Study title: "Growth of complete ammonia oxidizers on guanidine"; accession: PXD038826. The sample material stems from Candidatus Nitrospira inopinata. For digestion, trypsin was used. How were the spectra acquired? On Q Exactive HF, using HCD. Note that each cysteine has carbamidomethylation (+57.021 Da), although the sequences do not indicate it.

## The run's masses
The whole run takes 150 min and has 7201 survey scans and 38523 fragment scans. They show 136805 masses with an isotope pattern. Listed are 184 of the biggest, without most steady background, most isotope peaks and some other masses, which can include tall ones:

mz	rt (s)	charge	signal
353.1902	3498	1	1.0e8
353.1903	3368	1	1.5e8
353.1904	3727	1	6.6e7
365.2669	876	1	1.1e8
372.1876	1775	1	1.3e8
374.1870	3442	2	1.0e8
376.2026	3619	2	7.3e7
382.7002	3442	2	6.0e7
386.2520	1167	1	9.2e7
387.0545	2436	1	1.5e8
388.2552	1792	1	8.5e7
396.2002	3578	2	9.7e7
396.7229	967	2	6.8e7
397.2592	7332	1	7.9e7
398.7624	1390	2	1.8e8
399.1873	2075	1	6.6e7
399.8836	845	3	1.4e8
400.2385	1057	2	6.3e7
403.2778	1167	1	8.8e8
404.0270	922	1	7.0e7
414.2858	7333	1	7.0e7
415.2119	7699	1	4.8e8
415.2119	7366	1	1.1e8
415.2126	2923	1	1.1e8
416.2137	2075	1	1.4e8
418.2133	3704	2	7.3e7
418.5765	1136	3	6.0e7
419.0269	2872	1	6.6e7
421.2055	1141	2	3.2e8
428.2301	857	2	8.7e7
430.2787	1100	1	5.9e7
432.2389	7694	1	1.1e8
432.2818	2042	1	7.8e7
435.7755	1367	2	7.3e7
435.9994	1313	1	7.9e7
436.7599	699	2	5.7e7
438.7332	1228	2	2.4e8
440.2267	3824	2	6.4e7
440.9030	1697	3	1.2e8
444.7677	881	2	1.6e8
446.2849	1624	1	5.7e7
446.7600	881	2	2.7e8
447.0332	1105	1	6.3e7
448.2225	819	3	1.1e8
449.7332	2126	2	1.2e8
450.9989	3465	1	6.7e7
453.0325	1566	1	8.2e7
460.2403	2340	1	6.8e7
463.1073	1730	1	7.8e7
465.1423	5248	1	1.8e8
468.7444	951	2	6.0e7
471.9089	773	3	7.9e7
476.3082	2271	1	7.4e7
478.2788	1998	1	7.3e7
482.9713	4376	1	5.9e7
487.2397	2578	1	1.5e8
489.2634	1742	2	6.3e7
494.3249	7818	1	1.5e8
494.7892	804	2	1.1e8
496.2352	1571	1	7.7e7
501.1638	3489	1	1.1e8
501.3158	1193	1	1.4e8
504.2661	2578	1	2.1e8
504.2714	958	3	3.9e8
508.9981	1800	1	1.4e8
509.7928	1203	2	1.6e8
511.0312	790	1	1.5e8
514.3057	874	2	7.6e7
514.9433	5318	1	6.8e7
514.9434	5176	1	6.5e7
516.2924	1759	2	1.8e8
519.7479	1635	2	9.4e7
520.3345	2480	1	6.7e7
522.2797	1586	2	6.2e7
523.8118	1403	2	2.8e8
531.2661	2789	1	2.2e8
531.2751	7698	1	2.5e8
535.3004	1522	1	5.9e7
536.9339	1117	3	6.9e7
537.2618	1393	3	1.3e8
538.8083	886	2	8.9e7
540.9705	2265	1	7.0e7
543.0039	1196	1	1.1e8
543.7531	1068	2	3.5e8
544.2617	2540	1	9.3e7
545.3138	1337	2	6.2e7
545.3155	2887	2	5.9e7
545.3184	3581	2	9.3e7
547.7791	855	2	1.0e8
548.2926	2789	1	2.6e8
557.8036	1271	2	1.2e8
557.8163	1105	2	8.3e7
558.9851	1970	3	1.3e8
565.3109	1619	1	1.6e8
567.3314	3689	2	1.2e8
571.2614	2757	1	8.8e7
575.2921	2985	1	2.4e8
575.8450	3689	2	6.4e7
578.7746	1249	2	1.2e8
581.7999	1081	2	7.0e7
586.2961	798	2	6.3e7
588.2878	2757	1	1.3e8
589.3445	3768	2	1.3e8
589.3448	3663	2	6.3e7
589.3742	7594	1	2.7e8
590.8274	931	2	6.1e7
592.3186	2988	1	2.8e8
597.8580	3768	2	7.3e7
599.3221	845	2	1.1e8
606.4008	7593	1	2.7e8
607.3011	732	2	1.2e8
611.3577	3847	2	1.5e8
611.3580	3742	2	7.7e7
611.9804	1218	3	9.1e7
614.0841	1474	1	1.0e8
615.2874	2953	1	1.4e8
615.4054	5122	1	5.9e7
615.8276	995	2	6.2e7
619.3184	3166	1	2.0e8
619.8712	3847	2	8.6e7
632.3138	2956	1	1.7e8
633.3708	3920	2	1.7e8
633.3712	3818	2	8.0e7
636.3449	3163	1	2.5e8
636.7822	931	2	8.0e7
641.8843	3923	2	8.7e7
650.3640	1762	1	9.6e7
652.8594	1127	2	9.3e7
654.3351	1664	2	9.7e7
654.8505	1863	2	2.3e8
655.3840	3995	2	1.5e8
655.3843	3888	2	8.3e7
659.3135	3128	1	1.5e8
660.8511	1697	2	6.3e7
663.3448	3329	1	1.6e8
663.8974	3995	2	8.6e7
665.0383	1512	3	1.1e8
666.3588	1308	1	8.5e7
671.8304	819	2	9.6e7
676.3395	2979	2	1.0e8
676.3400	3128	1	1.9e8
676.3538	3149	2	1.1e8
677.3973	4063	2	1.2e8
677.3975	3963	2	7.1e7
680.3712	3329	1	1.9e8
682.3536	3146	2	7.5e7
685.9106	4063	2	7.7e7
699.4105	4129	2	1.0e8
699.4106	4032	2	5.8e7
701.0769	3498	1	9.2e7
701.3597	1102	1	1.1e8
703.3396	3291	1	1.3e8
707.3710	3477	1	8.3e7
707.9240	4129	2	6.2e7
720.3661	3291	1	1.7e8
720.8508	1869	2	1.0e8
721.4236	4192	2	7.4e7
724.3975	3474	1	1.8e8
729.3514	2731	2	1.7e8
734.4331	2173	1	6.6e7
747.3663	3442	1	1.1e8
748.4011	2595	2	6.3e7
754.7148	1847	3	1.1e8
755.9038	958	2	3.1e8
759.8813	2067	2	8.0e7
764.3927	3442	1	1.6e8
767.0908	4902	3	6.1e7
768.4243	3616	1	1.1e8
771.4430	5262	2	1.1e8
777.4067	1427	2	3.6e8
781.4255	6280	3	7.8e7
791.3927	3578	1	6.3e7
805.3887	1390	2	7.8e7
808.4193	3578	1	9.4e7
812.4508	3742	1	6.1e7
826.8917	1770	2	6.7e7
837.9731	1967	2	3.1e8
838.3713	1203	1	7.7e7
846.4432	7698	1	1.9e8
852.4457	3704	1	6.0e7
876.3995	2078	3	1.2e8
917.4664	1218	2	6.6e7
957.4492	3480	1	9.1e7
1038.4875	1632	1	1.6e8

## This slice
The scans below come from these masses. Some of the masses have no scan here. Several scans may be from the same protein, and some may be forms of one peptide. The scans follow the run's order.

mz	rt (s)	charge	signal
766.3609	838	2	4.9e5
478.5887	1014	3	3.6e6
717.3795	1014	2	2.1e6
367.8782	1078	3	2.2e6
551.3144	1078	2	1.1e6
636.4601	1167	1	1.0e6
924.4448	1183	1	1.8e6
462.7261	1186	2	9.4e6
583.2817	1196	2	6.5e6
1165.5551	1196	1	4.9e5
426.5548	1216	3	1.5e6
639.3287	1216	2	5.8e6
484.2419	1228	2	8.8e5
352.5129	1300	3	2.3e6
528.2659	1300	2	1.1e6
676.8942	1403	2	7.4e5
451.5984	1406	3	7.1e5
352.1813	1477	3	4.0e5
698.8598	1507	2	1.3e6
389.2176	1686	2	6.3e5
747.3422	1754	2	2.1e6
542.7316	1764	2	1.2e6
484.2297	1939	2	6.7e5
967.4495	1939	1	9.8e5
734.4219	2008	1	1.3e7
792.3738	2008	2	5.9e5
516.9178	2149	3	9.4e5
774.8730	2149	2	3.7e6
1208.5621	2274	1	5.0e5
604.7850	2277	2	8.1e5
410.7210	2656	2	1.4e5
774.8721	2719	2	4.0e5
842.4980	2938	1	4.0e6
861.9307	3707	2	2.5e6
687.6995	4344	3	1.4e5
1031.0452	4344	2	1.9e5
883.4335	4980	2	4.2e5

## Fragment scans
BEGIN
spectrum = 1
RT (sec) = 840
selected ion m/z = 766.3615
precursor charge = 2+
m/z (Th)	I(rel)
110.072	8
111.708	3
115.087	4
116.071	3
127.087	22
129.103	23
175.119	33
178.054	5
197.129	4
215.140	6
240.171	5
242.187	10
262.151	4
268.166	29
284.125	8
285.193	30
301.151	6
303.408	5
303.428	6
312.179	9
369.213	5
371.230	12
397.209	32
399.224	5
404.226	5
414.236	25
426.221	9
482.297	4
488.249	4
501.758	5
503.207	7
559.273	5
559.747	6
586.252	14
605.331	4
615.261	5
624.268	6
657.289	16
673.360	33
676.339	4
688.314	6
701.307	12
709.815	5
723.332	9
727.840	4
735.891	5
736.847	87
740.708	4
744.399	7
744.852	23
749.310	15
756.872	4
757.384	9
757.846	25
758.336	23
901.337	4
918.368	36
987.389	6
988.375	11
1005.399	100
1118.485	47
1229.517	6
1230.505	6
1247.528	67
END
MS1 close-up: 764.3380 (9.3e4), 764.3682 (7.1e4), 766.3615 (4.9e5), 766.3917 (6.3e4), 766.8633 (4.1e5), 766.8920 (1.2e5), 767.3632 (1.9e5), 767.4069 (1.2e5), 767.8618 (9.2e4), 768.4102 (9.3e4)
Fragment assignments:
- 175.119: y1 +R
- 312.179: y2 +H
- 426.221: y3 +N
- 586.252: y4 +C
- 657.289: y5 +A
- 758.336: y6 +T
- 918.368: y7 +C
- 1005.399: y8 +S
- 503.207: y8++
- 1118.485: y9 +I
- 559.747: y9++
- 1247.528: y10 +E
- 624.268: y10++
- 709.815: y11++ +K[Carbamyl]
- 285.193: b2 +LK[Carbamyl]
- 414.236: b3 +E
- 901.337: y7-NH3
- 987.389: y8-H2O
- 988.375: y8-NH3
- 1229.517: y10-H2O
- 1230.505: y10-NH3
- 615.261: y10-H2O++
- 701.307: y11-NH3++
- 268.166: b2-NH3
- 397.209: b3-NH3
- 757.846: precursor-NH3++
- 301.151: int(K[Carbamyl]E)
- 110.072: Imm-H
What it could be:
1) LK[Carbamyl]EISCTACNHR | 80%
2) [Carbamyl]-LKEISCTACNHR | 10%
From: Uncharacterized protein (NITINOP_0233, A0A0S4KPF0, Candidatus Nitrospira)

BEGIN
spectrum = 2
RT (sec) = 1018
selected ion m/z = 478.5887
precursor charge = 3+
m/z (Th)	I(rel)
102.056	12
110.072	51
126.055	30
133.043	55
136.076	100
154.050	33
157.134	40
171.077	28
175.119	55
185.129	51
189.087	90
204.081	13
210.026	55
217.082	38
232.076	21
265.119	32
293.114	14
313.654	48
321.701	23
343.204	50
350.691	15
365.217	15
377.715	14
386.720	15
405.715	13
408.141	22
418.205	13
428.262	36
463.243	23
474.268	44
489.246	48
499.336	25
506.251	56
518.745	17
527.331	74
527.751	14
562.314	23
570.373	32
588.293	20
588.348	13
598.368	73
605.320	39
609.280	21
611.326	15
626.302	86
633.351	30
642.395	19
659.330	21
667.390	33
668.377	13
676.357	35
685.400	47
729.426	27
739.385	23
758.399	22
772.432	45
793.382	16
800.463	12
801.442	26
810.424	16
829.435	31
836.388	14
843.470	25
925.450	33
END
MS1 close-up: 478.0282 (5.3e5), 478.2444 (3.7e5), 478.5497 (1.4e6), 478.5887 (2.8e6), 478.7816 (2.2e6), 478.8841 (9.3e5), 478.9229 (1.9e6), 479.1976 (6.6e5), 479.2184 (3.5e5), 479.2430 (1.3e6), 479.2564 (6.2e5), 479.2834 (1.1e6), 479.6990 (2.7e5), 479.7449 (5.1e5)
Fragment assignments:
- 175.119: y1 +R
- 506.251: y3 +CK[Carbamyl]
- 605.320: y4 +V
- 676.357: y5 +A
- 836.388: y6 +C
- 428.262: b4
- 527.331: b5 +V
- 598.368: b6 +A
- 758.399: b7 +C
- 829.435: b8 +A
- 588.293: y4-NH3
- 659.330: y5-NH3
- 499.336: a5
- 570.373: a6
- 801.442: a8
- 133.043: Imm-C(cam)
What it could be:
1) RLGTVACAVCK[Carbamyl]R | 90%
From: Uncharacterized protein (NITINOP_0233, A0A0S4KPF0, Candidatus Nitrospira)

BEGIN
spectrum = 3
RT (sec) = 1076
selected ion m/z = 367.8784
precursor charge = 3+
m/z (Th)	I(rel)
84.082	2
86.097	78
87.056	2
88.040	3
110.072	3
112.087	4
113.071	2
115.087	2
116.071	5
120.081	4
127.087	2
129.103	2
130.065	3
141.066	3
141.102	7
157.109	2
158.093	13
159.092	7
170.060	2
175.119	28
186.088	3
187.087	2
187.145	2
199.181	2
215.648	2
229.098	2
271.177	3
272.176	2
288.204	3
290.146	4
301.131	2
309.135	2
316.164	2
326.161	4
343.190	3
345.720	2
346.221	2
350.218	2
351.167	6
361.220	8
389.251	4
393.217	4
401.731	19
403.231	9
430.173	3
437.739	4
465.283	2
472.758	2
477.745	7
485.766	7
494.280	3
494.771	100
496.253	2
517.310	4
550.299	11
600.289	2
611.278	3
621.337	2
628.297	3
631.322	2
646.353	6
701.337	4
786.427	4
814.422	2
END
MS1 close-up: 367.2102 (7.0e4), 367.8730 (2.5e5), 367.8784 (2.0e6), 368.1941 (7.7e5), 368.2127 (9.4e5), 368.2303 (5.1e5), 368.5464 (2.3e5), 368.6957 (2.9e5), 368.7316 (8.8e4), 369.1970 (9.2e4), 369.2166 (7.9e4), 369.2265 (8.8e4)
Fragment assignments:
- 175.119: y1 +R
- 288.204: y2 +L
- 389.251: y3 +T
- 517.310: y5 +GA
- 646.353: y6 +E
- 401.731: y7++ +R
- 494.771: y8++ +W
- 814.422: b7
- 157.109: y1-H2O
- 158.093: y1-NH3
- 271.177: y2-NH3
- 393.217: y7-NH3++
- 485.766: y8-H2O++
- 272.176: a2
- 786.427: a7
- 343.190: int(WR)
- 86.097: Imm-L/I
- 112.087: Imm-R-NH3
- 159.092: Imm-W
What it could be:
1) LWREGATLR | 99%
From: STAS domain-containing protein (NITINOP_0168, A0A0S4KPN6, Candidatus Nitrospira)

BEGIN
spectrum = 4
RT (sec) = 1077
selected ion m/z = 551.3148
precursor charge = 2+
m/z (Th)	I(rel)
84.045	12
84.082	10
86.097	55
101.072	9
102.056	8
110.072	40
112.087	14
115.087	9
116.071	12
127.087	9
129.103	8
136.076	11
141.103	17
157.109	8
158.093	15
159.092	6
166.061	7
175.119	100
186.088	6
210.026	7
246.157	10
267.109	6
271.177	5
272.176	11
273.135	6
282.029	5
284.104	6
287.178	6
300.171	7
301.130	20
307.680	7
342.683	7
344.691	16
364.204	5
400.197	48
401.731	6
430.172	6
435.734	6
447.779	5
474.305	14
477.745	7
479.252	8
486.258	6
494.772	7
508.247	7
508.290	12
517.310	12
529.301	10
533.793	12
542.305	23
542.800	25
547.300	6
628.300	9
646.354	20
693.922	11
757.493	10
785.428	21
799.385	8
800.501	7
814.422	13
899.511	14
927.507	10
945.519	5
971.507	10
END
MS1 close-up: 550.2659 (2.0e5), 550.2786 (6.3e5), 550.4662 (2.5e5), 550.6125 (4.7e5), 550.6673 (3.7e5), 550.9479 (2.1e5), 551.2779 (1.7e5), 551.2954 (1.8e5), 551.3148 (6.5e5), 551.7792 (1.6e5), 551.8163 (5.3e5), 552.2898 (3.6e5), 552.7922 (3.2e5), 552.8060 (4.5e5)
Same neutral mass as scan 3, in a different charge state and at about the same time. Shared peaks include that scan's b7, y1, y5, y6, y7++ and y8++.
Fragment assignments:
- 175.119: y1 +R
- 517.310: y5
- 646.354: y6 +E
- 401.731: y7++ +R
- 494.772: y8++ +W
- 300.171: b2 +LW
- 814.422: b7
- 927.507: b8 +L
- 157.109: y1-H2O
- 158.093: y1-NH3
- 271.177: y2-NH3
- 785.428: y7-NH3
- 971.507: y8-NH3
- 486.258: y8-NH3++
- 272.176: a2
- 899.511: a8
- 542.305: precursor-H2O++
- 542.800: precursor-NH3++
- 84.045: Imm-E-H2O
- 86.097: Imm-L/I
- 102.056: Imm-E
- 112.087: Imm-R-NH3
- 159.092: Imm-W
What it could be:
1) LWREGATLR | 99%
From: STAS domain-containing protein (NITINOP_0168, A0A0S4KPN6, Candidatus Nitrospira)

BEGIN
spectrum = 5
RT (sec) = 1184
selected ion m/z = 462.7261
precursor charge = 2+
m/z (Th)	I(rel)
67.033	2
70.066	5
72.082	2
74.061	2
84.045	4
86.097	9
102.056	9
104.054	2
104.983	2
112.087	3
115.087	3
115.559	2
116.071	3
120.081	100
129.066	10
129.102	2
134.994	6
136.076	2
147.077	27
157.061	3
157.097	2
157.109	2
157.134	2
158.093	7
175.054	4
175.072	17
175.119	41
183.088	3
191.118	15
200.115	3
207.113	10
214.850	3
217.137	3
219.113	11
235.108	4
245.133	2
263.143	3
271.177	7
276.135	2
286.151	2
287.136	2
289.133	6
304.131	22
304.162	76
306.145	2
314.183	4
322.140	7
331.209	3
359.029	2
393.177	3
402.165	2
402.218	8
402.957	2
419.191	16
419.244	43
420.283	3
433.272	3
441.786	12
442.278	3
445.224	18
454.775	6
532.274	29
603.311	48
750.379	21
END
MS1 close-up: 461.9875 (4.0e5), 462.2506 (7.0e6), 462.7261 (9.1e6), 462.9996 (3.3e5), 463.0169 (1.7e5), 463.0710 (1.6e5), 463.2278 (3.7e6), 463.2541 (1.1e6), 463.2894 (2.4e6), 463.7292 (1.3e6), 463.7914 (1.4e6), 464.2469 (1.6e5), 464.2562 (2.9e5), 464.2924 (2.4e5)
Fragment assignments:
- 175.119: y1 +R
- 304.162: y2 +E
- 419.191: y3 +D
- 532.274: y4 +I
- 603.311: y5 +A
- 750.379: y6 +F
- 175.072: b2 +SS
- 322.140: b3 +F
- 393.177: b4 +A
- 157.109: y1-H2O
- 158.093: y1-NH3
- 286.151: y2-H2O
- 287.136: y2-NH3
- 402.165: y3-NH3
- 157.061: b2-H2O
- 304.131: b3-H2O
- 147.077: a2
- 191.118: int(FA-CO)
- 207.113: int(SF-CO)
- 219.113: int(FA)
- 235.108: int(SF)
- 306.145: int(SFA)
- 84.045: Imm-E-H2O
- 86.097: Imm-L/I
- 102.056: Imm-E
- 112.087: Imm-R-NH3
- 120.081: Imm-F
What it could be:
1) SSFAIDER | 99%
From: Uncharacterized protein (NITINOP_0233, A0A0S4KPF0, Candidatus Nitrospira)

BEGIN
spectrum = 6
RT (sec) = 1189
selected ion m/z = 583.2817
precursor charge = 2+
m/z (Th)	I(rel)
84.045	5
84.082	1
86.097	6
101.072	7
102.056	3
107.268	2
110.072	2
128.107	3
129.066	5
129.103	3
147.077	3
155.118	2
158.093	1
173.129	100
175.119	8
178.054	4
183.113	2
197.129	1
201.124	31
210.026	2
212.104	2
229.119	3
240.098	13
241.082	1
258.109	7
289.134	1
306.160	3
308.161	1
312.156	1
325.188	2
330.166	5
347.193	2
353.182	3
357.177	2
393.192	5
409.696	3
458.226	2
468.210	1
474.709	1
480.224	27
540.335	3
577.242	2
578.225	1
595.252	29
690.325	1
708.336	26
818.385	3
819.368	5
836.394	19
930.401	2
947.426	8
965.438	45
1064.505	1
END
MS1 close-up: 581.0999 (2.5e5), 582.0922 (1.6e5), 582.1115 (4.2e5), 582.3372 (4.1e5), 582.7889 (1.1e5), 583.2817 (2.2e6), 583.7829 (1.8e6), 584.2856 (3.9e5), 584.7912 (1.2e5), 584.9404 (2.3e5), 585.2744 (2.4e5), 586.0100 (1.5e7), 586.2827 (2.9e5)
Fragment assignments:
- 175.119: y1 +R
- 306.160: y2 +M
- 393.192: y3 +S
- 480.224: y4 +S
- 595.252: y5 +D
- 708.336: y6 +L
- 836.394: y7 +Q
- 965.438: y8 +E
- 1064.505: y9 +V
- 201.124: b2 +TV
- 330.166: b3 +E
- 458.226: b4 +Q
- 158.093: y1-NH3
- 289.134: y2-NH3
- 577.242: y5-H2O
- 578.225: y5-NH3
- 690.325: y6-H2O
- 818.385: y7-H2O
- 819.368: y7-NH3
- 409.696: y7-H2O++
- 947.426: y8-H2O
- 474.709: y8-NH3++
- 183.113: b2-H2O
- 312.156: b3-H2O
- 173.129: a2
- 229.119: int(VE)
- 240.098: int(EQ-H2O)
- 258.109: int(EQ)
- 357.177: int(VEQ)
- 84.045: Imm-E-H2O
- 86.097: Imm-L/I
- 101.072: Imm-Q
- 102.056: Imm-E
What it could be:
1) TVEQLDSSMR | 99%
From: Uncharacterized oxidoreductase YrpG (yrpG, A0A0S4KXN7, Candidatus Nitrospira)

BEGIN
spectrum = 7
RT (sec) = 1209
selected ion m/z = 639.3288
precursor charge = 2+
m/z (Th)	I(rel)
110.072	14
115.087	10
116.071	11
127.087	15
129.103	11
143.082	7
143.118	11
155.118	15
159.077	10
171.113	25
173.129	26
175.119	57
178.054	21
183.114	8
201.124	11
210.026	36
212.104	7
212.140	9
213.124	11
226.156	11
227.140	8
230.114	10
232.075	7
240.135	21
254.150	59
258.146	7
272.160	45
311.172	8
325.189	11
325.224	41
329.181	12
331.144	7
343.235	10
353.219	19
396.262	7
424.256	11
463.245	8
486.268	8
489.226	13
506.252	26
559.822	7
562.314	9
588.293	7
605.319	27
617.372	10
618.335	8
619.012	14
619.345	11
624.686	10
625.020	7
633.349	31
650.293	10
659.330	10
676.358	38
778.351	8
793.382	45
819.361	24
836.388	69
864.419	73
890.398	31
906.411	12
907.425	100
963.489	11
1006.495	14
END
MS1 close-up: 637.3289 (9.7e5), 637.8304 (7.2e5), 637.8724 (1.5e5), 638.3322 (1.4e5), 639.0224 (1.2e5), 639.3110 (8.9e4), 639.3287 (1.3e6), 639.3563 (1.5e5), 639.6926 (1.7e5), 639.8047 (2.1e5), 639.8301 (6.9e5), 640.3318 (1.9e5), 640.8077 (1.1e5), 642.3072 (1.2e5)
Relative to scan 2, this peptide measures about 156.10 Da lighter. Shared peaks include scan 2's y1, y3, y4, y5 and y6. Shifted by that mass: that scan's b4 to 272.160 (b3 here).
Fragment assignments:
- 175.119: y1 +R
- 506.252: y3 +CK[Carbamyl]
- 605.319: y4 +V
- 676.358: y5 +A
- 836.388: y6 +C
- 907.425: y7 +A
- 1006.495: y8 +V
- 171.113: b2 +LG
- 272.160: b3 +T
- 489.226: y3-NH3
- 588.293: y4-NH3
- 659.330: y5-NH3
- 819.361: y6-NH3
- 890.398: y7-NH3
- 254.150: b3-H2O
- 353.219: b4-H2O
- 424.256: b5-H2O
- 143.118: a2
- 159.077: int(GT)
- 173.129: int(TV-CO)
- 183.114: int(TV-H2O)
- 201.124: int(TV)
- 232.075: int(AC)
- 240.135: int(GTV-H2O)
- 258.146: int(GTV)
- 329.181: int(GTVA)
- 331.144: int(VAC)
What it could be:
1) LGTVACAVCK[Carbamyl]R | 90%
From: Uncharacterized protein (NITINOP_0233, A0A0S4KPF0, Candidatus Nitrospira)

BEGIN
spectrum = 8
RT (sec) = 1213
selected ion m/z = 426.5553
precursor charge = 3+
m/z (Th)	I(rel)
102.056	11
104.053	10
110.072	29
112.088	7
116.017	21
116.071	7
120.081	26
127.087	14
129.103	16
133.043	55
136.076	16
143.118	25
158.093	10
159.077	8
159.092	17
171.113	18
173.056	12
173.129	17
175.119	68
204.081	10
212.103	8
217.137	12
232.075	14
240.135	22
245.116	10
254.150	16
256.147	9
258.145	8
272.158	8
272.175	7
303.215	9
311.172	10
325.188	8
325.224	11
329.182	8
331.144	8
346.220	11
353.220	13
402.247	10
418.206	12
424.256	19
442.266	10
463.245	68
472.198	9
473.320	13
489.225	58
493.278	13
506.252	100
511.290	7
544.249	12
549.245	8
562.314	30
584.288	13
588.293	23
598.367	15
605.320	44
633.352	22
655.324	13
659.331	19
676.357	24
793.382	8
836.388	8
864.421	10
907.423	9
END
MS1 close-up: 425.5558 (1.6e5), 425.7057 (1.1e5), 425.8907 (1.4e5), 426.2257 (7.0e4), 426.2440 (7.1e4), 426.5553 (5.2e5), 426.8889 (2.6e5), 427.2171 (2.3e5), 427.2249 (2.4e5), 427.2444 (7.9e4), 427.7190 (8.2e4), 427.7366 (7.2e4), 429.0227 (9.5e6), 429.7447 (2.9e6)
Same neutral mass as scan 7, in a different charge state and at about the same time. Shared peaks include scan 7's b2, b3, y1, y3, y4, y5, y6 and y7.
Fragment assignments:
- 175.119: y1 +R
- 346.220: y2 +K[Carbamyl]
- 506.252: y3 +C
- 605.320: y4 +V
- 676.357: y5 +A
- 836.388: y6 +C
- 907.423: y7 +A
- 171.113: b2 +LG
- 272.158: b3 +T
- 442.266: b5 +VA
- 158.093: y1-NH3
- 489.225: y3-NH3
- 245.116: y3-NH3++
- 588.293: y4-NH3
- 659.331: y5-NH3
- 254.150: b3-H2O
- 353.220: b4-H2O
- 424.256: b5-H2O
- 584.288: b6-H2O
- 655.324: b7-H2O
- 143.118: a2
- 159.077: int(GT)
- 204.081: int(AC-CO)
- 232.075: int(AC)
- 240.135: int(GTV-H2O)
- 258.145: int(GTV)
- 329.182: int(GTVA)
- 331.144: int(VAC)
- 112.088: Imm-R-NH3
- 133.043: Imm-C(cam)
What it could be:
1) LGTVACAVCK[Carbamyl]R | 90%
From: Uncharacterized protein (NITINOP_0233, A0A0S4KPF0, Candidatus Nitrospira)

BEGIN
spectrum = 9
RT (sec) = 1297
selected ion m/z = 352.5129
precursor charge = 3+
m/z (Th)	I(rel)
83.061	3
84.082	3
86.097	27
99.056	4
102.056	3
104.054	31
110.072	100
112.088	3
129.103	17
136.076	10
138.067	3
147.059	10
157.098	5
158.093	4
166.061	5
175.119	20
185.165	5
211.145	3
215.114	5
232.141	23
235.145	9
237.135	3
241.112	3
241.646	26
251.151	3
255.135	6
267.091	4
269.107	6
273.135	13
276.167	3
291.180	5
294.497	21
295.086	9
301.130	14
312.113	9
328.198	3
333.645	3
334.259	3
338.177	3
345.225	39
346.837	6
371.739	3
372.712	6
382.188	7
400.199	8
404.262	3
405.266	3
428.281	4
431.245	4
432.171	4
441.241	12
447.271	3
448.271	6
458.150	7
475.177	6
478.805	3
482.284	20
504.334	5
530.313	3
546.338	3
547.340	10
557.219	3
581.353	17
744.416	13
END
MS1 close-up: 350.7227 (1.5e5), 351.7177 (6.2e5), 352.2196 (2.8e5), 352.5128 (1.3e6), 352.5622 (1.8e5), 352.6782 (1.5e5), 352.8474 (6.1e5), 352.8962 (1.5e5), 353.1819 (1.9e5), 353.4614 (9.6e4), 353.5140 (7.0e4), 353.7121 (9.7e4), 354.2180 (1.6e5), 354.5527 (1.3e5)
Fragment assignments:
- 175.119: y1 +R
- 232.141: y2 +G
- 345.225: y3 +L
- 482.284: y4 +H
- 241.646: y4++
- 581.353: y5 +V
- 291.180: y5++
- 744.416: y6 +Y
- 372.712: y6++
- 441.241: y7++ +H
- 294.497: y7+++
- 312.113: b2 +[Carbamyl]-MH
- 475.177: b3 +Y
- 158.093: y1-NH3
- 215.114: y2-NH3
- 328.198: y3-NH3
- 147.059: a1
- 346.837: precursor-NH3+++
- 237.135: int(VH)
- 251.151: int(HL)
- 273.135: int(HY-CO)
- 301.130: int(HY)
- 400.199: int(HYV)
- 86.097: Imm-L/I
- 104.054: Imm-M
- 110.072: Imm-H
- 112.088: Imm-R-NH3
- 136.076: Imm-Y
What it could be:
1) [Carbamyl]-MHYVHLGR | 90%
From: Uncharacterized oxidoreductase YrpG (yrpG, A0A0S4KXN7, Candidatus Nitrospira)

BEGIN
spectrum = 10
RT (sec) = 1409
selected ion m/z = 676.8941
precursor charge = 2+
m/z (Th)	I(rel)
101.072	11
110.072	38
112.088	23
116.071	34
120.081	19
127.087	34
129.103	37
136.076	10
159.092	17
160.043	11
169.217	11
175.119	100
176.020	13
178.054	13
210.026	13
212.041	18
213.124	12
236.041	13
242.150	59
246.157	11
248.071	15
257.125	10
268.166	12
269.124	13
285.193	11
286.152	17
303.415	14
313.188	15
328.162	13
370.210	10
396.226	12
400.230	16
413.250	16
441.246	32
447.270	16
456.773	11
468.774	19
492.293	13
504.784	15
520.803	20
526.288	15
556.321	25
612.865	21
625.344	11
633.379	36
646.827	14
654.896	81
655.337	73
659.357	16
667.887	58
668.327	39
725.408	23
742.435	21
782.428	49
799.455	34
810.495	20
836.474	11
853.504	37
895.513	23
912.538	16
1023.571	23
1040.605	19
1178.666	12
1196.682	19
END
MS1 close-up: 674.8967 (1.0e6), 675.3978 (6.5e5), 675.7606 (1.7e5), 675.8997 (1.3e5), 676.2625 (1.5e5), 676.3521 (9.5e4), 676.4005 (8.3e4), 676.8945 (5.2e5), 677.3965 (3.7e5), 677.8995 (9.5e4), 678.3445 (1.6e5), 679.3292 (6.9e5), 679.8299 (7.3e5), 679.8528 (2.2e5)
Fragment assignments:
- 175.119: y1 +R
- 742.435: y7
- 799.455: y8 +G
- 400.230: y8++
- 912.538: y9 +L
- 456.773: y9++
- 492.293: y10++ +A
- 1040.605: y11 +G
- 520.803: y11++
- 556.321: y12++ +A
- 612.865: y13++ +L
- 242.150: b3 +GAL
- 313.188: b4 +A
- 370.210: b5 +G
- 441.246: b6 +A
- 1178.666: b14
- 725.408: y7-NH3
- 782.428: y8-NH3
- 895.513: y9-NH3
- 1023.571: y11-NH3
- 101.072: a2
- 285.193: a4
- 413.250: a6
- 667.887: precursor-H2O++
- 268.166: int(LGP)
- 112.088: Imm-R-NH3
What it could be:
1) GALAGALGPVTGGRR | 99%
From: Uncharacterized oxidoreductase YrpG (yrpG, A0A0S4KXN7, Candidatus Nitrospira)

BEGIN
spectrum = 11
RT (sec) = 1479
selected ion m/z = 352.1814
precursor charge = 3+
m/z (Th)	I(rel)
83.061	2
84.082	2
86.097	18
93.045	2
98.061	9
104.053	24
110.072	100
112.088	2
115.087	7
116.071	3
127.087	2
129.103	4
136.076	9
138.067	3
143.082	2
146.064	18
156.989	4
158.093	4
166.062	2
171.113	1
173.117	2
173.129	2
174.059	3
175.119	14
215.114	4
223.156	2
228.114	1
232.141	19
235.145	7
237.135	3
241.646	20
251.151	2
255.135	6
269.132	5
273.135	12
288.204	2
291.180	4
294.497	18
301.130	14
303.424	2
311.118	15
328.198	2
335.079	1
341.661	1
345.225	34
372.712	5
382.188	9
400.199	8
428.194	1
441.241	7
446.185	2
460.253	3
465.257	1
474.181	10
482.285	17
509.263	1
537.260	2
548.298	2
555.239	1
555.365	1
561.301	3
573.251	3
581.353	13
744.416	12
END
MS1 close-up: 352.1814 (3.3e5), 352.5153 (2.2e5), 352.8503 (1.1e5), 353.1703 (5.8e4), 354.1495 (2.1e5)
Relative to scan 9, the neutral mass is about 0.99 Da lighter. Recurring here: scan 9's y4, y4++, y5, y5++, y6, y6++, y7++ and y7+++. Moved by the same mass: scan 9's b2 to 311.118, b3 to 474.181.
Fragment assignments:
- 175.119: y1 +R
- 232.141: y2 +G
- 345.225: y3 +L
- 173.117: y3++
- 482.285: y4 +H
- 241.646: y4++
- 581.353: y5 +V
- 291.180: y5++
- 744.416: y6 +Y
- 372.712: y6++
- 441.241: y7++ +H
- 294.497: y7+++
- 174.059: b1 +[Acetyl]-M
- 311.118: b2 +H
- 474.181: b3 +Y
- 573.251: b4 +V
- 158.093: y1-NH3
- 215.114: y2-NH3
- 328.198: y3-NH3
- 465.257: y4-NH3
- 555.239: b4-H2O
- 146.064: a1
- 446.185: a3
- 171.113: int(LG)
- 223.156: int(HL-CO)
- 237.135: int(VH)
- 251.151: int(HL)
- 273.135: int(HY-CO)
- 301.130: int(HY)
- 400.199: int(HYV)
- 537.260: int(HYVH)
- 86.097: Imm-L/I
- 104.053: Imm-M
- 110.072: Imm-H
- 112.088: Imm-R-NH3
- 136.076: Imm-Y
What it could be:
1) [Acetyl]-MHYVHLGR | 99%
From: Uncharacterized oxidoreductase YrpG (yrpG, A0A0S4KXN7, Candidatus Nitrospira)

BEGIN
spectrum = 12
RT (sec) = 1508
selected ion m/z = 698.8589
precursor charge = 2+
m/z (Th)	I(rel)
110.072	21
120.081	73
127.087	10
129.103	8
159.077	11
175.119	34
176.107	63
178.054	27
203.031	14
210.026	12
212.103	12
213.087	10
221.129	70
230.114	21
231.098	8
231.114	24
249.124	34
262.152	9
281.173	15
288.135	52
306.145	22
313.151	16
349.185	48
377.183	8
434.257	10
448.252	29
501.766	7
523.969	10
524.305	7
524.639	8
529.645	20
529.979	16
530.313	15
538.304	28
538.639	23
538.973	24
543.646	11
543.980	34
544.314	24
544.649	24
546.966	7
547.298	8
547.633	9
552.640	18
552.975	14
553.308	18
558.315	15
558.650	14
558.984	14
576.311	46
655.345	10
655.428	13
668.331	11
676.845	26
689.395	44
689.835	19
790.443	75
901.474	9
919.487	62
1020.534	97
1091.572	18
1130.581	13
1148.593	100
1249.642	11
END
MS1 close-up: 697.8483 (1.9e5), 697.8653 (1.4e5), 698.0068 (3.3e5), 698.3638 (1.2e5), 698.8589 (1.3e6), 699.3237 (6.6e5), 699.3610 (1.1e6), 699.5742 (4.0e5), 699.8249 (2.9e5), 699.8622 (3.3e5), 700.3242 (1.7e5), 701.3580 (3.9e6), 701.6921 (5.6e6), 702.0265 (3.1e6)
Fragment assignments:
- 175.119: y1 +R
- 262.152: y2 +S
- 349.185: y3 +S
- 448.252: y4 +V
- 576.311: y5 +Q
- 689.395: y6 +L
- 790.443: y7 +T
- 919.487: y8 +E
- 1020.534: y9 +T
- 1091.572: y10 +A
- 1148.593: y11 +G
- 1249.642: y12 +T
- 249.124: b2 +FT
- 306.145: b3 +G
- 377.183: b4 +A
- 901.474: y8-H2O
- 501.766: y9-H2O++
- 1130.581: y11-H2O
- 231.114: b2-H2O
- 288.135: b3-H2O
- 221.129: a2
- 159.077: int(TG)
- 212.103: int(TGA-H2O)
- 213.087: int(TE-H2O)
- 230.114: int(TGA)
- 231.098: int(TE)
- 120.081: Imm-F
What it could be:
1) FTGATETLQVSSR | 99%
From: Uncharacterized protein (NITINOP_0408, A0A0S4KQC8, Candidatus Nitrospira)

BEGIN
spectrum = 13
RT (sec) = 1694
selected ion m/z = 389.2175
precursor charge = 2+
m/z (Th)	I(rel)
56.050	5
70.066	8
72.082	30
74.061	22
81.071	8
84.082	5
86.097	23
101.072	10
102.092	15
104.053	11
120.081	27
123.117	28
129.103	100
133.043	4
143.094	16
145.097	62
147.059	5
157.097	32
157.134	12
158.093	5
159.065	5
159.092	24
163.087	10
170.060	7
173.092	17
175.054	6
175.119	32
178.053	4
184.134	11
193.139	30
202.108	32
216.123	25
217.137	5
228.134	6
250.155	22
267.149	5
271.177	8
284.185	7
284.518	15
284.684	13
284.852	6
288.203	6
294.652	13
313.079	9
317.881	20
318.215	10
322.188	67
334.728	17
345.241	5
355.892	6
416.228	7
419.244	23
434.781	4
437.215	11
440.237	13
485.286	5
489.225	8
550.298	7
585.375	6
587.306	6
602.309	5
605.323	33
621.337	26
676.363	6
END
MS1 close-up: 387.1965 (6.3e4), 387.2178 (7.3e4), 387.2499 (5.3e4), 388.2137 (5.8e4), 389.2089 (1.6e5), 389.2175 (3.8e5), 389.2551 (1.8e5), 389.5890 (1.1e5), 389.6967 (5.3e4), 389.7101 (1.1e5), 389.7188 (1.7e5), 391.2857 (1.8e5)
Fragment assignments:
- 175.119: y1 +R
- 322.188: y2 +F
- 437.215: y3 +D
- 550.298: y4 +L
- 621.337: y5 +A
- 157.097: b2 +GV
- 228.134: b3 +A
- 158.093: y1-NH3
- 129.103: a2
- 72.082: Imm-V
- 86.097: Imm-L/I
- 120.081: Imm-F
What it could be:
1) GVALDFR | 98%
From: Uncharacterized protein (NITINOP_0233, A0A0S4KPF0, Candidatus Nitrospira)

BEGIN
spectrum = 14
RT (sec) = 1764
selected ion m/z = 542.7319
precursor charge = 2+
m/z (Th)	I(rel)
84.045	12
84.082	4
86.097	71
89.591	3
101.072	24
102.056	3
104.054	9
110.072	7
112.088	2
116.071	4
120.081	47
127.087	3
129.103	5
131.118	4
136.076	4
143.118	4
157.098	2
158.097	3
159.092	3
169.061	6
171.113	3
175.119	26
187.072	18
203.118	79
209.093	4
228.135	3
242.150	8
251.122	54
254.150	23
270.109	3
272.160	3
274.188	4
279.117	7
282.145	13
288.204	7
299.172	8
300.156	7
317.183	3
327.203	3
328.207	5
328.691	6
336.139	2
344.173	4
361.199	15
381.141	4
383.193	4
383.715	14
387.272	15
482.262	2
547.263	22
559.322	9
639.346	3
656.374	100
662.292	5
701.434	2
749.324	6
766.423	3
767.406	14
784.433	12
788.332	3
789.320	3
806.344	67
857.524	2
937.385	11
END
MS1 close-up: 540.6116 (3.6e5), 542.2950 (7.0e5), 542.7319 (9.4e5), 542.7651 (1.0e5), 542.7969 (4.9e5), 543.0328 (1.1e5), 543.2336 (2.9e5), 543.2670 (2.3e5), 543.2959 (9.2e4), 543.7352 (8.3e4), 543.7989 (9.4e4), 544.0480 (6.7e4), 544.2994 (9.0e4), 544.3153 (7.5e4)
Fragment assignments:
- 175.119: y1 +R
- 361.199: y2 +W
- 547.263: y4 +GE
- 662.292: y5 +D
- 749.324: y6 +S
- 806.344: y7 +G
- 937.385: y8 +M
- 279.117: b2 +FM
- 336.139: b3 +G
- 344.173: y2-NH3
- 788.332: y7-H2O
- 789.320: y7-NH3
- 251.122: a2
- 84.045: Imm-E-H2O
- 102.056: Imm-E
- 104.054: Imm-M
- 112.088: Imm-R-NH3
- 120.081: Imm-F
- 159.092: Imm-W
What it could be:
1) FMGSDGEWR | 99%
From: Uncharacterized protein (NITINOP_0233, A0A0S4KPF0, Candidatus Nitrospira)
Apparently also in the isolation window: EGIQPGDLVR, 2+, precursor 542.30. Ions: b2 187.072, y2 274.188, b3 300.156, y3 387.272, y5 559.322, y6 656.374, y7 784.433

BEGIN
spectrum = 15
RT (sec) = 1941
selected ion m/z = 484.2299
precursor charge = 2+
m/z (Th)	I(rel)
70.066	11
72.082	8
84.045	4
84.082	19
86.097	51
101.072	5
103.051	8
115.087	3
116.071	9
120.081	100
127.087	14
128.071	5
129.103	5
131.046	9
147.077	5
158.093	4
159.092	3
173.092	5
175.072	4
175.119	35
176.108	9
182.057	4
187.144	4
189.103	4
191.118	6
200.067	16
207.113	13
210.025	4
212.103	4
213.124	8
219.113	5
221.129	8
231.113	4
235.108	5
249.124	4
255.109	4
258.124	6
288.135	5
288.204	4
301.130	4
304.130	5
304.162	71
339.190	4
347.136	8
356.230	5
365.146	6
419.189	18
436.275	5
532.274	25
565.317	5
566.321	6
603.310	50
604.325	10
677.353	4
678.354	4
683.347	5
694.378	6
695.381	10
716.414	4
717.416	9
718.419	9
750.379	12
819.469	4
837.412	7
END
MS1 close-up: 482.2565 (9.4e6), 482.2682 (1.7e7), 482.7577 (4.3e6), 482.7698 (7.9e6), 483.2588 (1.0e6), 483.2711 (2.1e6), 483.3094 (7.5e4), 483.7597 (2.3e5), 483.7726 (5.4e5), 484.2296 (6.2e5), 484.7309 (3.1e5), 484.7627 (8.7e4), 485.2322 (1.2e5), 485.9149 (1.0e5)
Compared with scan 5, this peptide measures about 43.01 Da heavier. The peaks in common include scan 5's y1, y2, y3, y4, y5 and y6. Moved by the same mass: that scan's b3 to 365.146.
Fragment assignments:
- 175.119: y1 +R
- 304.162: y2 +E
- 419.189: y3 +D
- 532.274: y4 +I
- 603.310: y5 +A
- 750.379: y6 +F
- 837.412: y7 +S
- 131.046: b1 +[Carbamyl]-S
- 365.146: b3 +SF
- 158.093: y1-NH3
- 258.124: y4-NH3++
- 200.067: b2-H2O
- 347.136: b3-H2O
- 103.051: a1
- 191.118: int(FA-CO)
- 207.113: int(SF-CO)
- 219.113: int(FA)
- 235.108: int(SF)
- 84.045: Imm-E-H2O
- 86.097: Imm-L/I
- 120.081: Imm-F
What it could be:
1) [Carbamyl]-SSFAIDER | 90%
From: Uncharacterized protein (NITINOP_0233, A0A0S4KPF0, Candidatus Nitrospira)

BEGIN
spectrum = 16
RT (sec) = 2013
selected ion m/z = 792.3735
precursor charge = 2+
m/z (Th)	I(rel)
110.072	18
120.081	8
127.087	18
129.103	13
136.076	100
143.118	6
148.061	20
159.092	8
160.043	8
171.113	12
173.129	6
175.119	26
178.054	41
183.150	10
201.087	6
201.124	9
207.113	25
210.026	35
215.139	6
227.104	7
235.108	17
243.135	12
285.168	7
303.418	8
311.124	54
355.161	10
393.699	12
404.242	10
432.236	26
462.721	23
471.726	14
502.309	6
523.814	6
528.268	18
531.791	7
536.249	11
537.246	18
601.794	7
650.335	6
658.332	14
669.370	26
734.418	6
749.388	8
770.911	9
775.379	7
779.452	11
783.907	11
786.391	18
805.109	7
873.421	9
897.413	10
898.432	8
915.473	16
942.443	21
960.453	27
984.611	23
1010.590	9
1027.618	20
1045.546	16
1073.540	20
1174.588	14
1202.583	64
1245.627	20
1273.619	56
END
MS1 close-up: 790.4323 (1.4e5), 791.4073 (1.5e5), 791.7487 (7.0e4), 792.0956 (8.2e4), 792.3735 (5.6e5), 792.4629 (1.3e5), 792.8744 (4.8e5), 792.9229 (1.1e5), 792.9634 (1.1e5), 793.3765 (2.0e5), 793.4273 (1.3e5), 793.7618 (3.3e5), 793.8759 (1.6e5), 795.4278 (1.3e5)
Fragment assignments:
- 148.061: y1 +E
- 311.124: y2 +Y
- 285.168: b2 +RQ
- 432.236: b3 +F
- 658.332: b5 +PE
- 786.391: b6 +Q
- 393.699: b6++
- 873.421: b7 +S
- 960.453: b8 +S
- 1073.540: b9 +L
- 1202.583: b10 +E
- 601.794: b10++
- 1273.619: b11 +A
- 942.443: b8-H2O
- 471.726: b8-H2O++
- 528.268: b9-H2O++
- 404.242: a3
- 1045.546: a9
- 1174.588: a10
- 1245.627: a11
- 173.129: int(SL-CO)
- 201.087: int(EA)
- 201.124: int(SL)
- 207.113: int(AY-CO)
- 215.139: int(LE-CO)
- 227.104: int(PE)
- 235.108: int(AY)
- 243.135: int(LE)
- 355.161: int(PEQ)
- 120.081: Imm-F
- 136.076: Imm-Y
What it could be:
1) RQFPEQSSLEAYE | 99%
From: Uncharacterized protein (NITINOP_0233, A0A0S4KPF0, Candidatus Nitrospira)

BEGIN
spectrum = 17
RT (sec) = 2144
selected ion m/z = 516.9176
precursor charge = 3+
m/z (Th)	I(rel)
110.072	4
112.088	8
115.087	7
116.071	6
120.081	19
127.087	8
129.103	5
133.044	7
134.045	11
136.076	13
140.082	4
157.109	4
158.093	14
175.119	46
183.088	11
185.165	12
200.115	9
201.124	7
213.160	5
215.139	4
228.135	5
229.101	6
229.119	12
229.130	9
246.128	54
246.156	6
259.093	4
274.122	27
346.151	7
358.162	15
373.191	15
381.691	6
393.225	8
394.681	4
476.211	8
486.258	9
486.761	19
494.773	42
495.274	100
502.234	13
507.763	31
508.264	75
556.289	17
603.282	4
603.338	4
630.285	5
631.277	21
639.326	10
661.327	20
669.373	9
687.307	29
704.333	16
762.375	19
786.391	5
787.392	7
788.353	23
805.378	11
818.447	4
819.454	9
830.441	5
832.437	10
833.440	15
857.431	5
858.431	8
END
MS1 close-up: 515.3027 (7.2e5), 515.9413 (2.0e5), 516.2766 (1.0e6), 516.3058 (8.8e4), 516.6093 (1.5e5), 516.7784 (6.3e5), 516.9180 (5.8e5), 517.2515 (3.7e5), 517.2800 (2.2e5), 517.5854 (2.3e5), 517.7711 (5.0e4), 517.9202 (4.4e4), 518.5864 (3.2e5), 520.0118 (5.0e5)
Fragment assignments:
- 134.045: y1 +D
- 476.211: y4 +RDA
- 704.333: y6 +GK[Carbamyl]
- 805.378: y7 +T
- 274.122: b2 +CI
- 373.191: b3 +V
- 502.234: b4 +E
- 631.277: b5 +E
- 630.285: y5-NH3
- 687.307: y6-NH3
- 788.353: y7-NH3
- 394.681: y7-NH3++
- 133.044: a1
- 246.128: a2
- 603.282: a5
- 358.162: int(VEE)
- 112.088: Imm-R-NH3
What it could be:
1) CIVEEITGK[Carbamyl]RDAD | 90%
From: STAS domain-containing protein (NITINOP_0168, A0A0S4KPN6, Candidatus Nitrospira)

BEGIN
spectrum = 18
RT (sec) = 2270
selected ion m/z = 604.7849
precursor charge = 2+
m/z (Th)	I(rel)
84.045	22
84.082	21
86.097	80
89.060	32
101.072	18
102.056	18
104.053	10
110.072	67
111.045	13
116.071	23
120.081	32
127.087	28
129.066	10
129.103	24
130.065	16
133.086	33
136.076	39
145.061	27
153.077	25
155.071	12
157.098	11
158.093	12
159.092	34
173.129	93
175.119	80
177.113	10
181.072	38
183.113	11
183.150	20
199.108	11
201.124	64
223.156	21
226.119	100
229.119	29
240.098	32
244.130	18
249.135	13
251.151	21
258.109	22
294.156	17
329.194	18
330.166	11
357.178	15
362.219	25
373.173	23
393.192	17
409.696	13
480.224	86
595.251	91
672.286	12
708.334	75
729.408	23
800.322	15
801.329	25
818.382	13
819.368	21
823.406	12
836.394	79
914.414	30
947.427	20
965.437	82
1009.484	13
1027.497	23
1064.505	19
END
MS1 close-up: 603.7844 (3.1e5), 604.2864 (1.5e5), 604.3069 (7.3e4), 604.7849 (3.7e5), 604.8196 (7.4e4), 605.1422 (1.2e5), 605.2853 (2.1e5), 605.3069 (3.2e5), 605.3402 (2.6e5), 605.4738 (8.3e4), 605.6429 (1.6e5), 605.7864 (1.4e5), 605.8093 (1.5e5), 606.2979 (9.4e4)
Compared with scan 6, this peptide measures about 43.01 Da heavier. Shared peaks include scan 6's y1, y3, y4, y5, y6, y7, y8 and y9. Moved by the same mass: that scan's b2 to 244.130, b3 to 373.173.
Fragment assignments:
- 175.119: y1 +R
- 393.192: y3 +SM
- 480.224: y4 +S
- 595.251: y5 +D
- 708.334: y6 +L
- 836.394: y7 +Q
- 965.437: y8 +E
- 1064.505: y9 +V
- 145.061: b1 +[Carbamyl]-T
- 244.130: b2 +V
- 373.173: b3 +E
- 158.093: y1-NH3
- 818.382: y7-H2O
- 819.368: y7-NH3
- 409.696: y7-H2O++
- 947.427: y8-H2O
- 226.119: b2-H2O
- 201.124: int(VE-CO)
- 229.119: int(VE)
- 240.098: int(EQ-H2O)
- 258.109: int(EQ)
- 357.178: int(VEQ)
- 84.045: Imm-E-H2O
- 86.097: Imm-L/I
- 101.072: Imm-Q
- 102.056: Imm-E
- 104.053: Imm-M
What it could be:
1) [Carbamyl]-TVEQLDSSMR | 90%
From: Uncharacterized oxidoreductase YrpG (yrpG, A0A0S4KXN7, Candidatus Nitrospira)

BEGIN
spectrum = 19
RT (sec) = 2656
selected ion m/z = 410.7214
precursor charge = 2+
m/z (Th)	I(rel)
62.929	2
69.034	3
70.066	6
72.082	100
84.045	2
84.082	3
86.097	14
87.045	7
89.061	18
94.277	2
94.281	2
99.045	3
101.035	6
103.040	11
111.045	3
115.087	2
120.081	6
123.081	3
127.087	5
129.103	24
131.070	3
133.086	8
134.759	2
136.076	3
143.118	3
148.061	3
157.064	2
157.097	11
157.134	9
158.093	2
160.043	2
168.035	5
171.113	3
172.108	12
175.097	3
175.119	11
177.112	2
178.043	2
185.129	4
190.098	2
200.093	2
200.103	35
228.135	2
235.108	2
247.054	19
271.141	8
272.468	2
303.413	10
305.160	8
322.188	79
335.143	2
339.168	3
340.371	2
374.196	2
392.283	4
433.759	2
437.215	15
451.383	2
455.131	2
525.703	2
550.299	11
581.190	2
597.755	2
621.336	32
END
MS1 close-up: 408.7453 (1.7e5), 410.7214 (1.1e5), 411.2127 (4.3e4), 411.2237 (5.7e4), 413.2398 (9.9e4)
Compared with scan 13, the neutral mass is about 43.01 Da heavier. The peaks in common include scan 13's y1, y2, y3, y4 and y5. Moved by the same mass: that scan's b2 to 200.103, b3 to 271.141.
Fragment assignments:
- 175.119: y1 +R
- 322.188: y2 +F
- 437.215: y3 +D
- 550.299: y4 +L
- 621.336: y5 +A
- 101.035: b1 +[Carbamyl]-G
- 200.103: b2 +V
- 271.141: b3 +A
- 158.093: y1-NH3
- 305.160: y2-NH3
- 172.108: a2
- 143.118: int(VA-CO)
- 157.134: int(AL-CO)
- 171.113: int(VA)
- 185.129: int(AL)
- 72.082: Imm-V
- 86.097: Imm-L/I
- 120.081: Imm-F
What it could be:
1) [Carbamyl]-GVALDFR | 85%
2) none of these | 15%
From: Uncharacterized protein (NITINOP_0233, A0A0S4KPF0, Candidatus Nitrospira)

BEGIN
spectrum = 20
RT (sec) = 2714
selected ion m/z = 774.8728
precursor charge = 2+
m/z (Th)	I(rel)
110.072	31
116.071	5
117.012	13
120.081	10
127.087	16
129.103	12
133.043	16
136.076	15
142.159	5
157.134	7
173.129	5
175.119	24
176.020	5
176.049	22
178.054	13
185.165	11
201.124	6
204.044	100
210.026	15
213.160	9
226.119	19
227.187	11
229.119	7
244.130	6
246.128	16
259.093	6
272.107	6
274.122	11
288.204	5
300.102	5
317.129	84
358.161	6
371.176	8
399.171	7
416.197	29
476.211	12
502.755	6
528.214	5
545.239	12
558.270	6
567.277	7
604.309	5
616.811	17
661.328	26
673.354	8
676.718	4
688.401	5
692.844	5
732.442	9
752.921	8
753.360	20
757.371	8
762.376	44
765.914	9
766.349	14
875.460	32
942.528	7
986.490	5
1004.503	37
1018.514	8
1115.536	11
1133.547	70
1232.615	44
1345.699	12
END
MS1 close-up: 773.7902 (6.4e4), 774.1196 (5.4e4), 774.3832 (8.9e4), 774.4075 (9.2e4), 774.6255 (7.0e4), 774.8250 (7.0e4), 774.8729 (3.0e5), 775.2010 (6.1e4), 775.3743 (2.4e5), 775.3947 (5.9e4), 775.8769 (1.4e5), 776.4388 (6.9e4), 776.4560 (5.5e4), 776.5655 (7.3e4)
Fragment assignments:
- 476.211: y4
- 604.309: y5 +K
- 661.328: y6 +G
- 762.376: y7 +T
- 875.460: y8 +I
- 1004.503: y9 +E
- 502.755: y9++
- 1133.547: y10 +E
- 567.277: y10++
- 1232.615: y11 +V
- 616.811: y11++
- 1345.699: y12 +I
- 673.354: y12++
- 204.044: b1 +[Carbamyl]-C
- 317.129: b2 +I
- 416.197: b3 +V
- 545.239: b4 +E
- 986.490: y9-H2O
- 1115.536: y10-H2O
- 558.270: y10-H2O++
- 176.049: a1
- 185.165: int(IV-CO)
- 201.124: int(VE-CO)
- 213.160: int(IV)
- 229.119: int(VE)
- 259.093: int(EE)
- 358.161: int(VEE)
- 133.043: Imm-C(cam)
What it could be:
1) [Carbamyl]-CIVEEITGKRDAD | 90%
From: STAS domain-containing protein (NITINOP_0168, A0A0S4KPN6, Candidatus Nitrospira)

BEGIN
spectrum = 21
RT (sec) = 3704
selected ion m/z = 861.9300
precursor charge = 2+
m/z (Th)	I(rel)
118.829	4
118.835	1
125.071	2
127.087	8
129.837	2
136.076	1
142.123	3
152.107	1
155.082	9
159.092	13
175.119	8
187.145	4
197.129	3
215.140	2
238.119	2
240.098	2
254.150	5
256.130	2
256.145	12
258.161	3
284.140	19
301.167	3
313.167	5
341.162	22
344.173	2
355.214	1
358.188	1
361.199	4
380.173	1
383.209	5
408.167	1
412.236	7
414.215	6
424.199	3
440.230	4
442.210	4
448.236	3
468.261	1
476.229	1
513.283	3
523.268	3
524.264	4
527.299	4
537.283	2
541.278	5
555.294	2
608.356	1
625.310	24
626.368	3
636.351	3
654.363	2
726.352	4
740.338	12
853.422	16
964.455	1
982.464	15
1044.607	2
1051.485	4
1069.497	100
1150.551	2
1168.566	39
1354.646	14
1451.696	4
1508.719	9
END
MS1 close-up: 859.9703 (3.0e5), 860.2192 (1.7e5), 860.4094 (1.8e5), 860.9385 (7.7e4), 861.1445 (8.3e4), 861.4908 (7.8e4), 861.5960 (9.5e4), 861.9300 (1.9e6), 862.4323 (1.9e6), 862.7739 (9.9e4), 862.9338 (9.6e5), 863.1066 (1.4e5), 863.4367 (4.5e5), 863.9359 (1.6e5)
Fragment assignments:
- 175.119: y1 +R
- 361.199: y2 +W
- 524.264: y3 +Y
- 625.310: y4 +T
- 740.338: y5 +D
- 853.422: y6 +L
- 982.464: y7 +E
- 1069.497: y8 +S
- 1168.566: y9 +V
- 1354.646: y10 +W
- 1451.696: y11 +P
- 726.352: y11++
- 1508.719: y12 +G
- 215.140: b2 +LT
- 555.294: b5 +GPW
- 654.363: b6 +V
- 344.173: y2-NH3
- 964.455: y7-H2O
- 1051.485: y8-H2O
- 1150.551: y9-H2O
- 197.129: b2-H2O
- 254.150: b3-H2O
- 537.283: b5-H2O
- 636.351: b6-H2O
- 187.145: a2
- 527.299: a5
- 626.368: a6
- 127.087: int(GP-CO)
- 155.082: int(GP)
- 238.119: int(TGP-H2O)
- 256.130: int(TGP)
- 256.145: int(PW-CO)
- 284.140: int(PW)
- 341.162: int(GPW)
- 383.209: int(PWV)
- 440.230: int(GPWV)
- 442.210: int(TGPW)
- 136.076: Imm-Y
- 159.092: Imm-W
What it could be:
1) LTGPWVSELDTYWR | 99%
From: STAS domain-containing protein (NITINOP_0168, A0A0S4KPN6, Candidatus Nitrospira)

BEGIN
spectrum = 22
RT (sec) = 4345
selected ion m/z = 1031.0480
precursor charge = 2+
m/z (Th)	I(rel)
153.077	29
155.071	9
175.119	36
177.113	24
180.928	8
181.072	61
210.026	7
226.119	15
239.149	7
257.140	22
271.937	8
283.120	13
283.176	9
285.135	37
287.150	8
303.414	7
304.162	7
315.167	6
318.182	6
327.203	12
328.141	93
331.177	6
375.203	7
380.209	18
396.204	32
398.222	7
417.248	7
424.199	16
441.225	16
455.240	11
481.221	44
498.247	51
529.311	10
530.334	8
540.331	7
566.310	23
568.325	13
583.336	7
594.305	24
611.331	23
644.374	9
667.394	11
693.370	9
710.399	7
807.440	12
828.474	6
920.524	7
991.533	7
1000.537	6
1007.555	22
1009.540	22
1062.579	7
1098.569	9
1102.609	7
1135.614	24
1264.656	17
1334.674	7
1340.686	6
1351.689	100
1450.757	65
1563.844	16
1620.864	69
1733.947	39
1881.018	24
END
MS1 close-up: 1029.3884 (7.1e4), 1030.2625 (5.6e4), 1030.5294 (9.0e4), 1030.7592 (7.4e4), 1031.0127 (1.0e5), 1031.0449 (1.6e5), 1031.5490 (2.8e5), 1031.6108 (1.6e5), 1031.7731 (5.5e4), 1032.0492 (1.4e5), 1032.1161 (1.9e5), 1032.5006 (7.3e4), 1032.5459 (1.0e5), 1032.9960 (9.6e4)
Fragment assignments:
- 175.119: y1 +R
- 304.162: y2 +E
- 417.248: y3 +L
- 530.334: y4 +L
- 644.374: y5 +N
- 807.440: y6 +Y
- 920.524: y7 +L
- 1007.555: y8 +S
- 1135.614: y9 +Q
- 1264.656: y10 +E
- 1351.689: y11 +S
- 1450.757: y12 +V
- 1563.844: y13 +L
- 1620.864: y14 +G
- 1733.947: y15 +L
- 1881.018: y16 +F
- 181.072: b1 +[Carbamyl]-H
- 328.141: b2 +F
- 441.225: b3 +L
- 498.247: b4 +G
- 611.331: b5 +L
- 710.399: b6 +V
- 153.077: a1
- 583.336: a5
- 318.182: int(FLG)
What it could be:
1) [Carbamyl]-HFLGLVSEQSLYNLLER | 90%
From: Uncharacterized oxidoreductase YrpG (yrpG, A0A0S4KXN7, Candidatus Nitrospira)

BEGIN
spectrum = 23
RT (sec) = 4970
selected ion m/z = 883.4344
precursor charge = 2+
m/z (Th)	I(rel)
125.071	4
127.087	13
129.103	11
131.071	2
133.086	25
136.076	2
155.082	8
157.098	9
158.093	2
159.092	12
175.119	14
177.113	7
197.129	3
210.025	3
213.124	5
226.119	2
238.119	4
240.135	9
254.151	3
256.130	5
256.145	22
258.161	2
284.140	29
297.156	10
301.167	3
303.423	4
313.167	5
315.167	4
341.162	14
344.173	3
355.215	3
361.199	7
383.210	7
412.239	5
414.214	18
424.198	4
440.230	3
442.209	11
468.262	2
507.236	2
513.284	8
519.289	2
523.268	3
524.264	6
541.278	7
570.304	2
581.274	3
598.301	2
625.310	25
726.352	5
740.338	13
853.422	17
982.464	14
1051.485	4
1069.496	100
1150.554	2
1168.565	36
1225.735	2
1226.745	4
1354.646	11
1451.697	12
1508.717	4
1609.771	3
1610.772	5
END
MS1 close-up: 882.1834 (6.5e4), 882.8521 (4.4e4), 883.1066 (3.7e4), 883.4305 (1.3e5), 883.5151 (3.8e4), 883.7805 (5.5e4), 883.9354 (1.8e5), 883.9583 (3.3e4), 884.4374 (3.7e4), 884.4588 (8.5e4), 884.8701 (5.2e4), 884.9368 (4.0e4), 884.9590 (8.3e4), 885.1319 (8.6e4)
Relative to scan 21, this peptide measures about 43.01 Da heavier. Shared peaks include that scan's y6, y7, y8, y9, y10, y11, y11++ and y12. Shifted by that mass: scan 21's b5 to 598.301.
Fragment assignments:
- 175.119: y1 +R
- 361.199: y2 +W
- 524.264: y3 +Y
- 625.310: y4 +T
- 740.338: y5 +D
- 853.422: y6 +L
- 982.464: y7 +E
- 1069.496: y8 +S
- 1168.565: y9 +V
- 1354.646: y10 +W
- 1451.697: y11 +P
- 726.352: y11++
- 1508.717: y12 +G
- 1609.771: y13 +T
- 157.098: b1 +[Carbamyl]-L
- 315.167: b3 +TG
- 598.301: b5 +PW
- 158.093: y1-NH3
- 344.173: y2-NH3
- 507.236: y3-NH3
- 1051.485: y8-H2O
- 1150.554: y9-H2O
- 240.135: b2-H2O
- 297.156: b3-H2O
- 129.103: a1
- 570.304: a5
- 127.087: int(GP-CO)
- 155.082: int(GP)
- 238.119: int(TGP-H2O)
- 256.130: int(TGP)
- 256.145: int(PW-CO)
- 284.140: int(PW)
- 341.162: int(GPW)
- 383.210: int(PWV)
- 440.230: int(GPWV)
- 442.209: int(TGPW)
- 136.076: Imm-Y
- 159.092: Imm-W
- 1610.772: y13 isotope
What it could be:
1) [Carbamyl]-LTGPWVSELDTYWR | 85%
2) none of these | 15%
From: STAS domain-containing protein (NITINOP_0168, A0A0S4KPN6, Candidatus Nitrospira)

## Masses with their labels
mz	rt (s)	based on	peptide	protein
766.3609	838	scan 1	LK[Carbamyl]EISCTACNHR (site uncertain)	Uncharacterized protein (A0A0S4KPF0)
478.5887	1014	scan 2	RLGTVACAVCK[Carbamyl]R	Uncharacterized protein (A0A0S4KPF0)
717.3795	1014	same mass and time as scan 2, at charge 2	RLGTVACAVCK[Carbamyl]R	Uncharacterized protein (A0A0S4KPF0)
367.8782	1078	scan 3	LWREGATLR	STAS domain-containing protein (A0A0S4KPN6)
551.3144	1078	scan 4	LWREGATLR	STAS domain-containing protein (A0A0S4KPN6)
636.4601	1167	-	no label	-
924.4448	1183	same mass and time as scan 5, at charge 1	SSFAIDER	Uncharacterized protein (A0A0S4KPF0)
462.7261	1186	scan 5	SSFAIDER	Uncharacterized protein (A0A0S4KPF0)
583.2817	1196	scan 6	TVEQLDSSMR	yrpG
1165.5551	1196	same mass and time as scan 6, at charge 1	TVEQLDSSMR	yrpG
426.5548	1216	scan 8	LGTVACAVCK[Carbamyl]R	Uncharacterized protein (A0A0S4KPF0)
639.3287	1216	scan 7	LGTVACAVCK[Carbamyl]R	Uncharacterized protein (A0A0S4KPF0)
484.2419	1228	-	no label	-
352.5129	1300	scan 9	[Carbamyl]-MHYVHLGR	yrpG
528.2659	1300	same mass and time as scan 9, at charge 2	[Carbamyl]-MHYVHLGR	yrpG
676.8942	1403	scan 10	GALAGALGPVTGGRR	yrpG
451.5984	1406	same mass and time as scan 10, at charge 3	GALAGALGPVTGGRR	yrpG
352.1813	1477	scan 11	[Acetyl]-MHYVHLGR	yrpG
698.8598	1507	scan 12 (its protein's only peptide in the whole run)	FTGATETLQVSSR	Uncharacterized protein (A0A0S4KQC8) (rests on one peptide)
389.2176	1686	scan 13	GVALDFR	Uncharacterized protein (A0A0S4KPF0)
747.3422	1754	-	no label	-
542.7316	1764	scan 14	FMGSDGEWR	Uncharacterized protein (A0A0S4KPF0)
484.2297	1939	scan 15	[Carbamyl]-SSFAIDER	Uncharacterized protein (A0A0S4KPF0)
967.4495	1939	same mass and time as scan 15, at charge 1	[Carbamyl]-SSFAIDER	Uncharacterized protein (A0A0S4KPF0)
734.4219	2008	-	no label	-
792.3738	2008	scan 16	RQFPEQSSLEAYE	Uncharacterized protein (A0A0S4KPF0)
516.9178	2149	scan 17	CIVEEITGK[Carbamyl]RDAD	STAS domain-containing protein (A0A0S4KPN6)
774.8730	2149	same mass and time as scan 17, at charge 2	CIVEEITGK[Carbamyl]RDAD	STAS domain-containing protein (A0A0S4KPN6)
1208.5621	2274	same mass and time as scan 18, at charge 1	[Carbamyl]-TVEQLDSSMR	yrpG
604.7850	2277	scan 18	[Carbamyl]-TVEQLDSSMR	yrpG
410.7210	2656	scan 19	[Carbamyl]-GVALDFR	Uncharacterized protein (A0A0S4KPF0)
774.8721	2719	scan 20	[Carbamyl]-CIVEEITGKRDAD	STAS domain-containing protein (A0A0S4KPN6)
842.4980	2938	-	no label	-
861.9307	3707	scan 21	LTGPWVSELDTYWR	STAS domain-containing protein (A0A0S4KPN6)
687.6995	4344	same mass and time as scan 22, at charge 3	[Carbamyl]-HFLGLVSEQSLYNLLER	yrpG
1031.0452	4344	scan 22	[Carbamyl]-HFLGLVSEQSLYNLLER	yrpG
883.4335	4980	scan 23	[Carbamyl]-LTGPWVSELDTYWR	STAS domain-containing protein (A0A0S4KPN6)

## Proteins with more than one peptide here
- Scans 1, 2, 5, 7, 8, 13, 14, 15, 16 and 19: 7 peptides of Uncharacterized protein (NITINOP_0233, A0A0S4KPF0, Candidatus Nitrospira). These scans cover residues 21-49, 79-97 and 116-128 of its 128 residues.
- Scans 3, 4, 17, 20, 21 and 23: 3 peptides of STAS domain-containing protein (NITINOP_0168, A0A0S4KPN6, Candidatus Nitrospira). These scans cover residues 23-36, 67-75 and 83-95 of its 95 residues.
- Scans 6, 9, 10, 11, 18 and 22: 4 peptides of Uncharacterized oxidoreductase YrpG (yrpG, A0A0S4KXN7, Candidatus Nitrospira). These scans cover residues 1-8, 174-190, 216-230 and 283-292 of its 323 residues.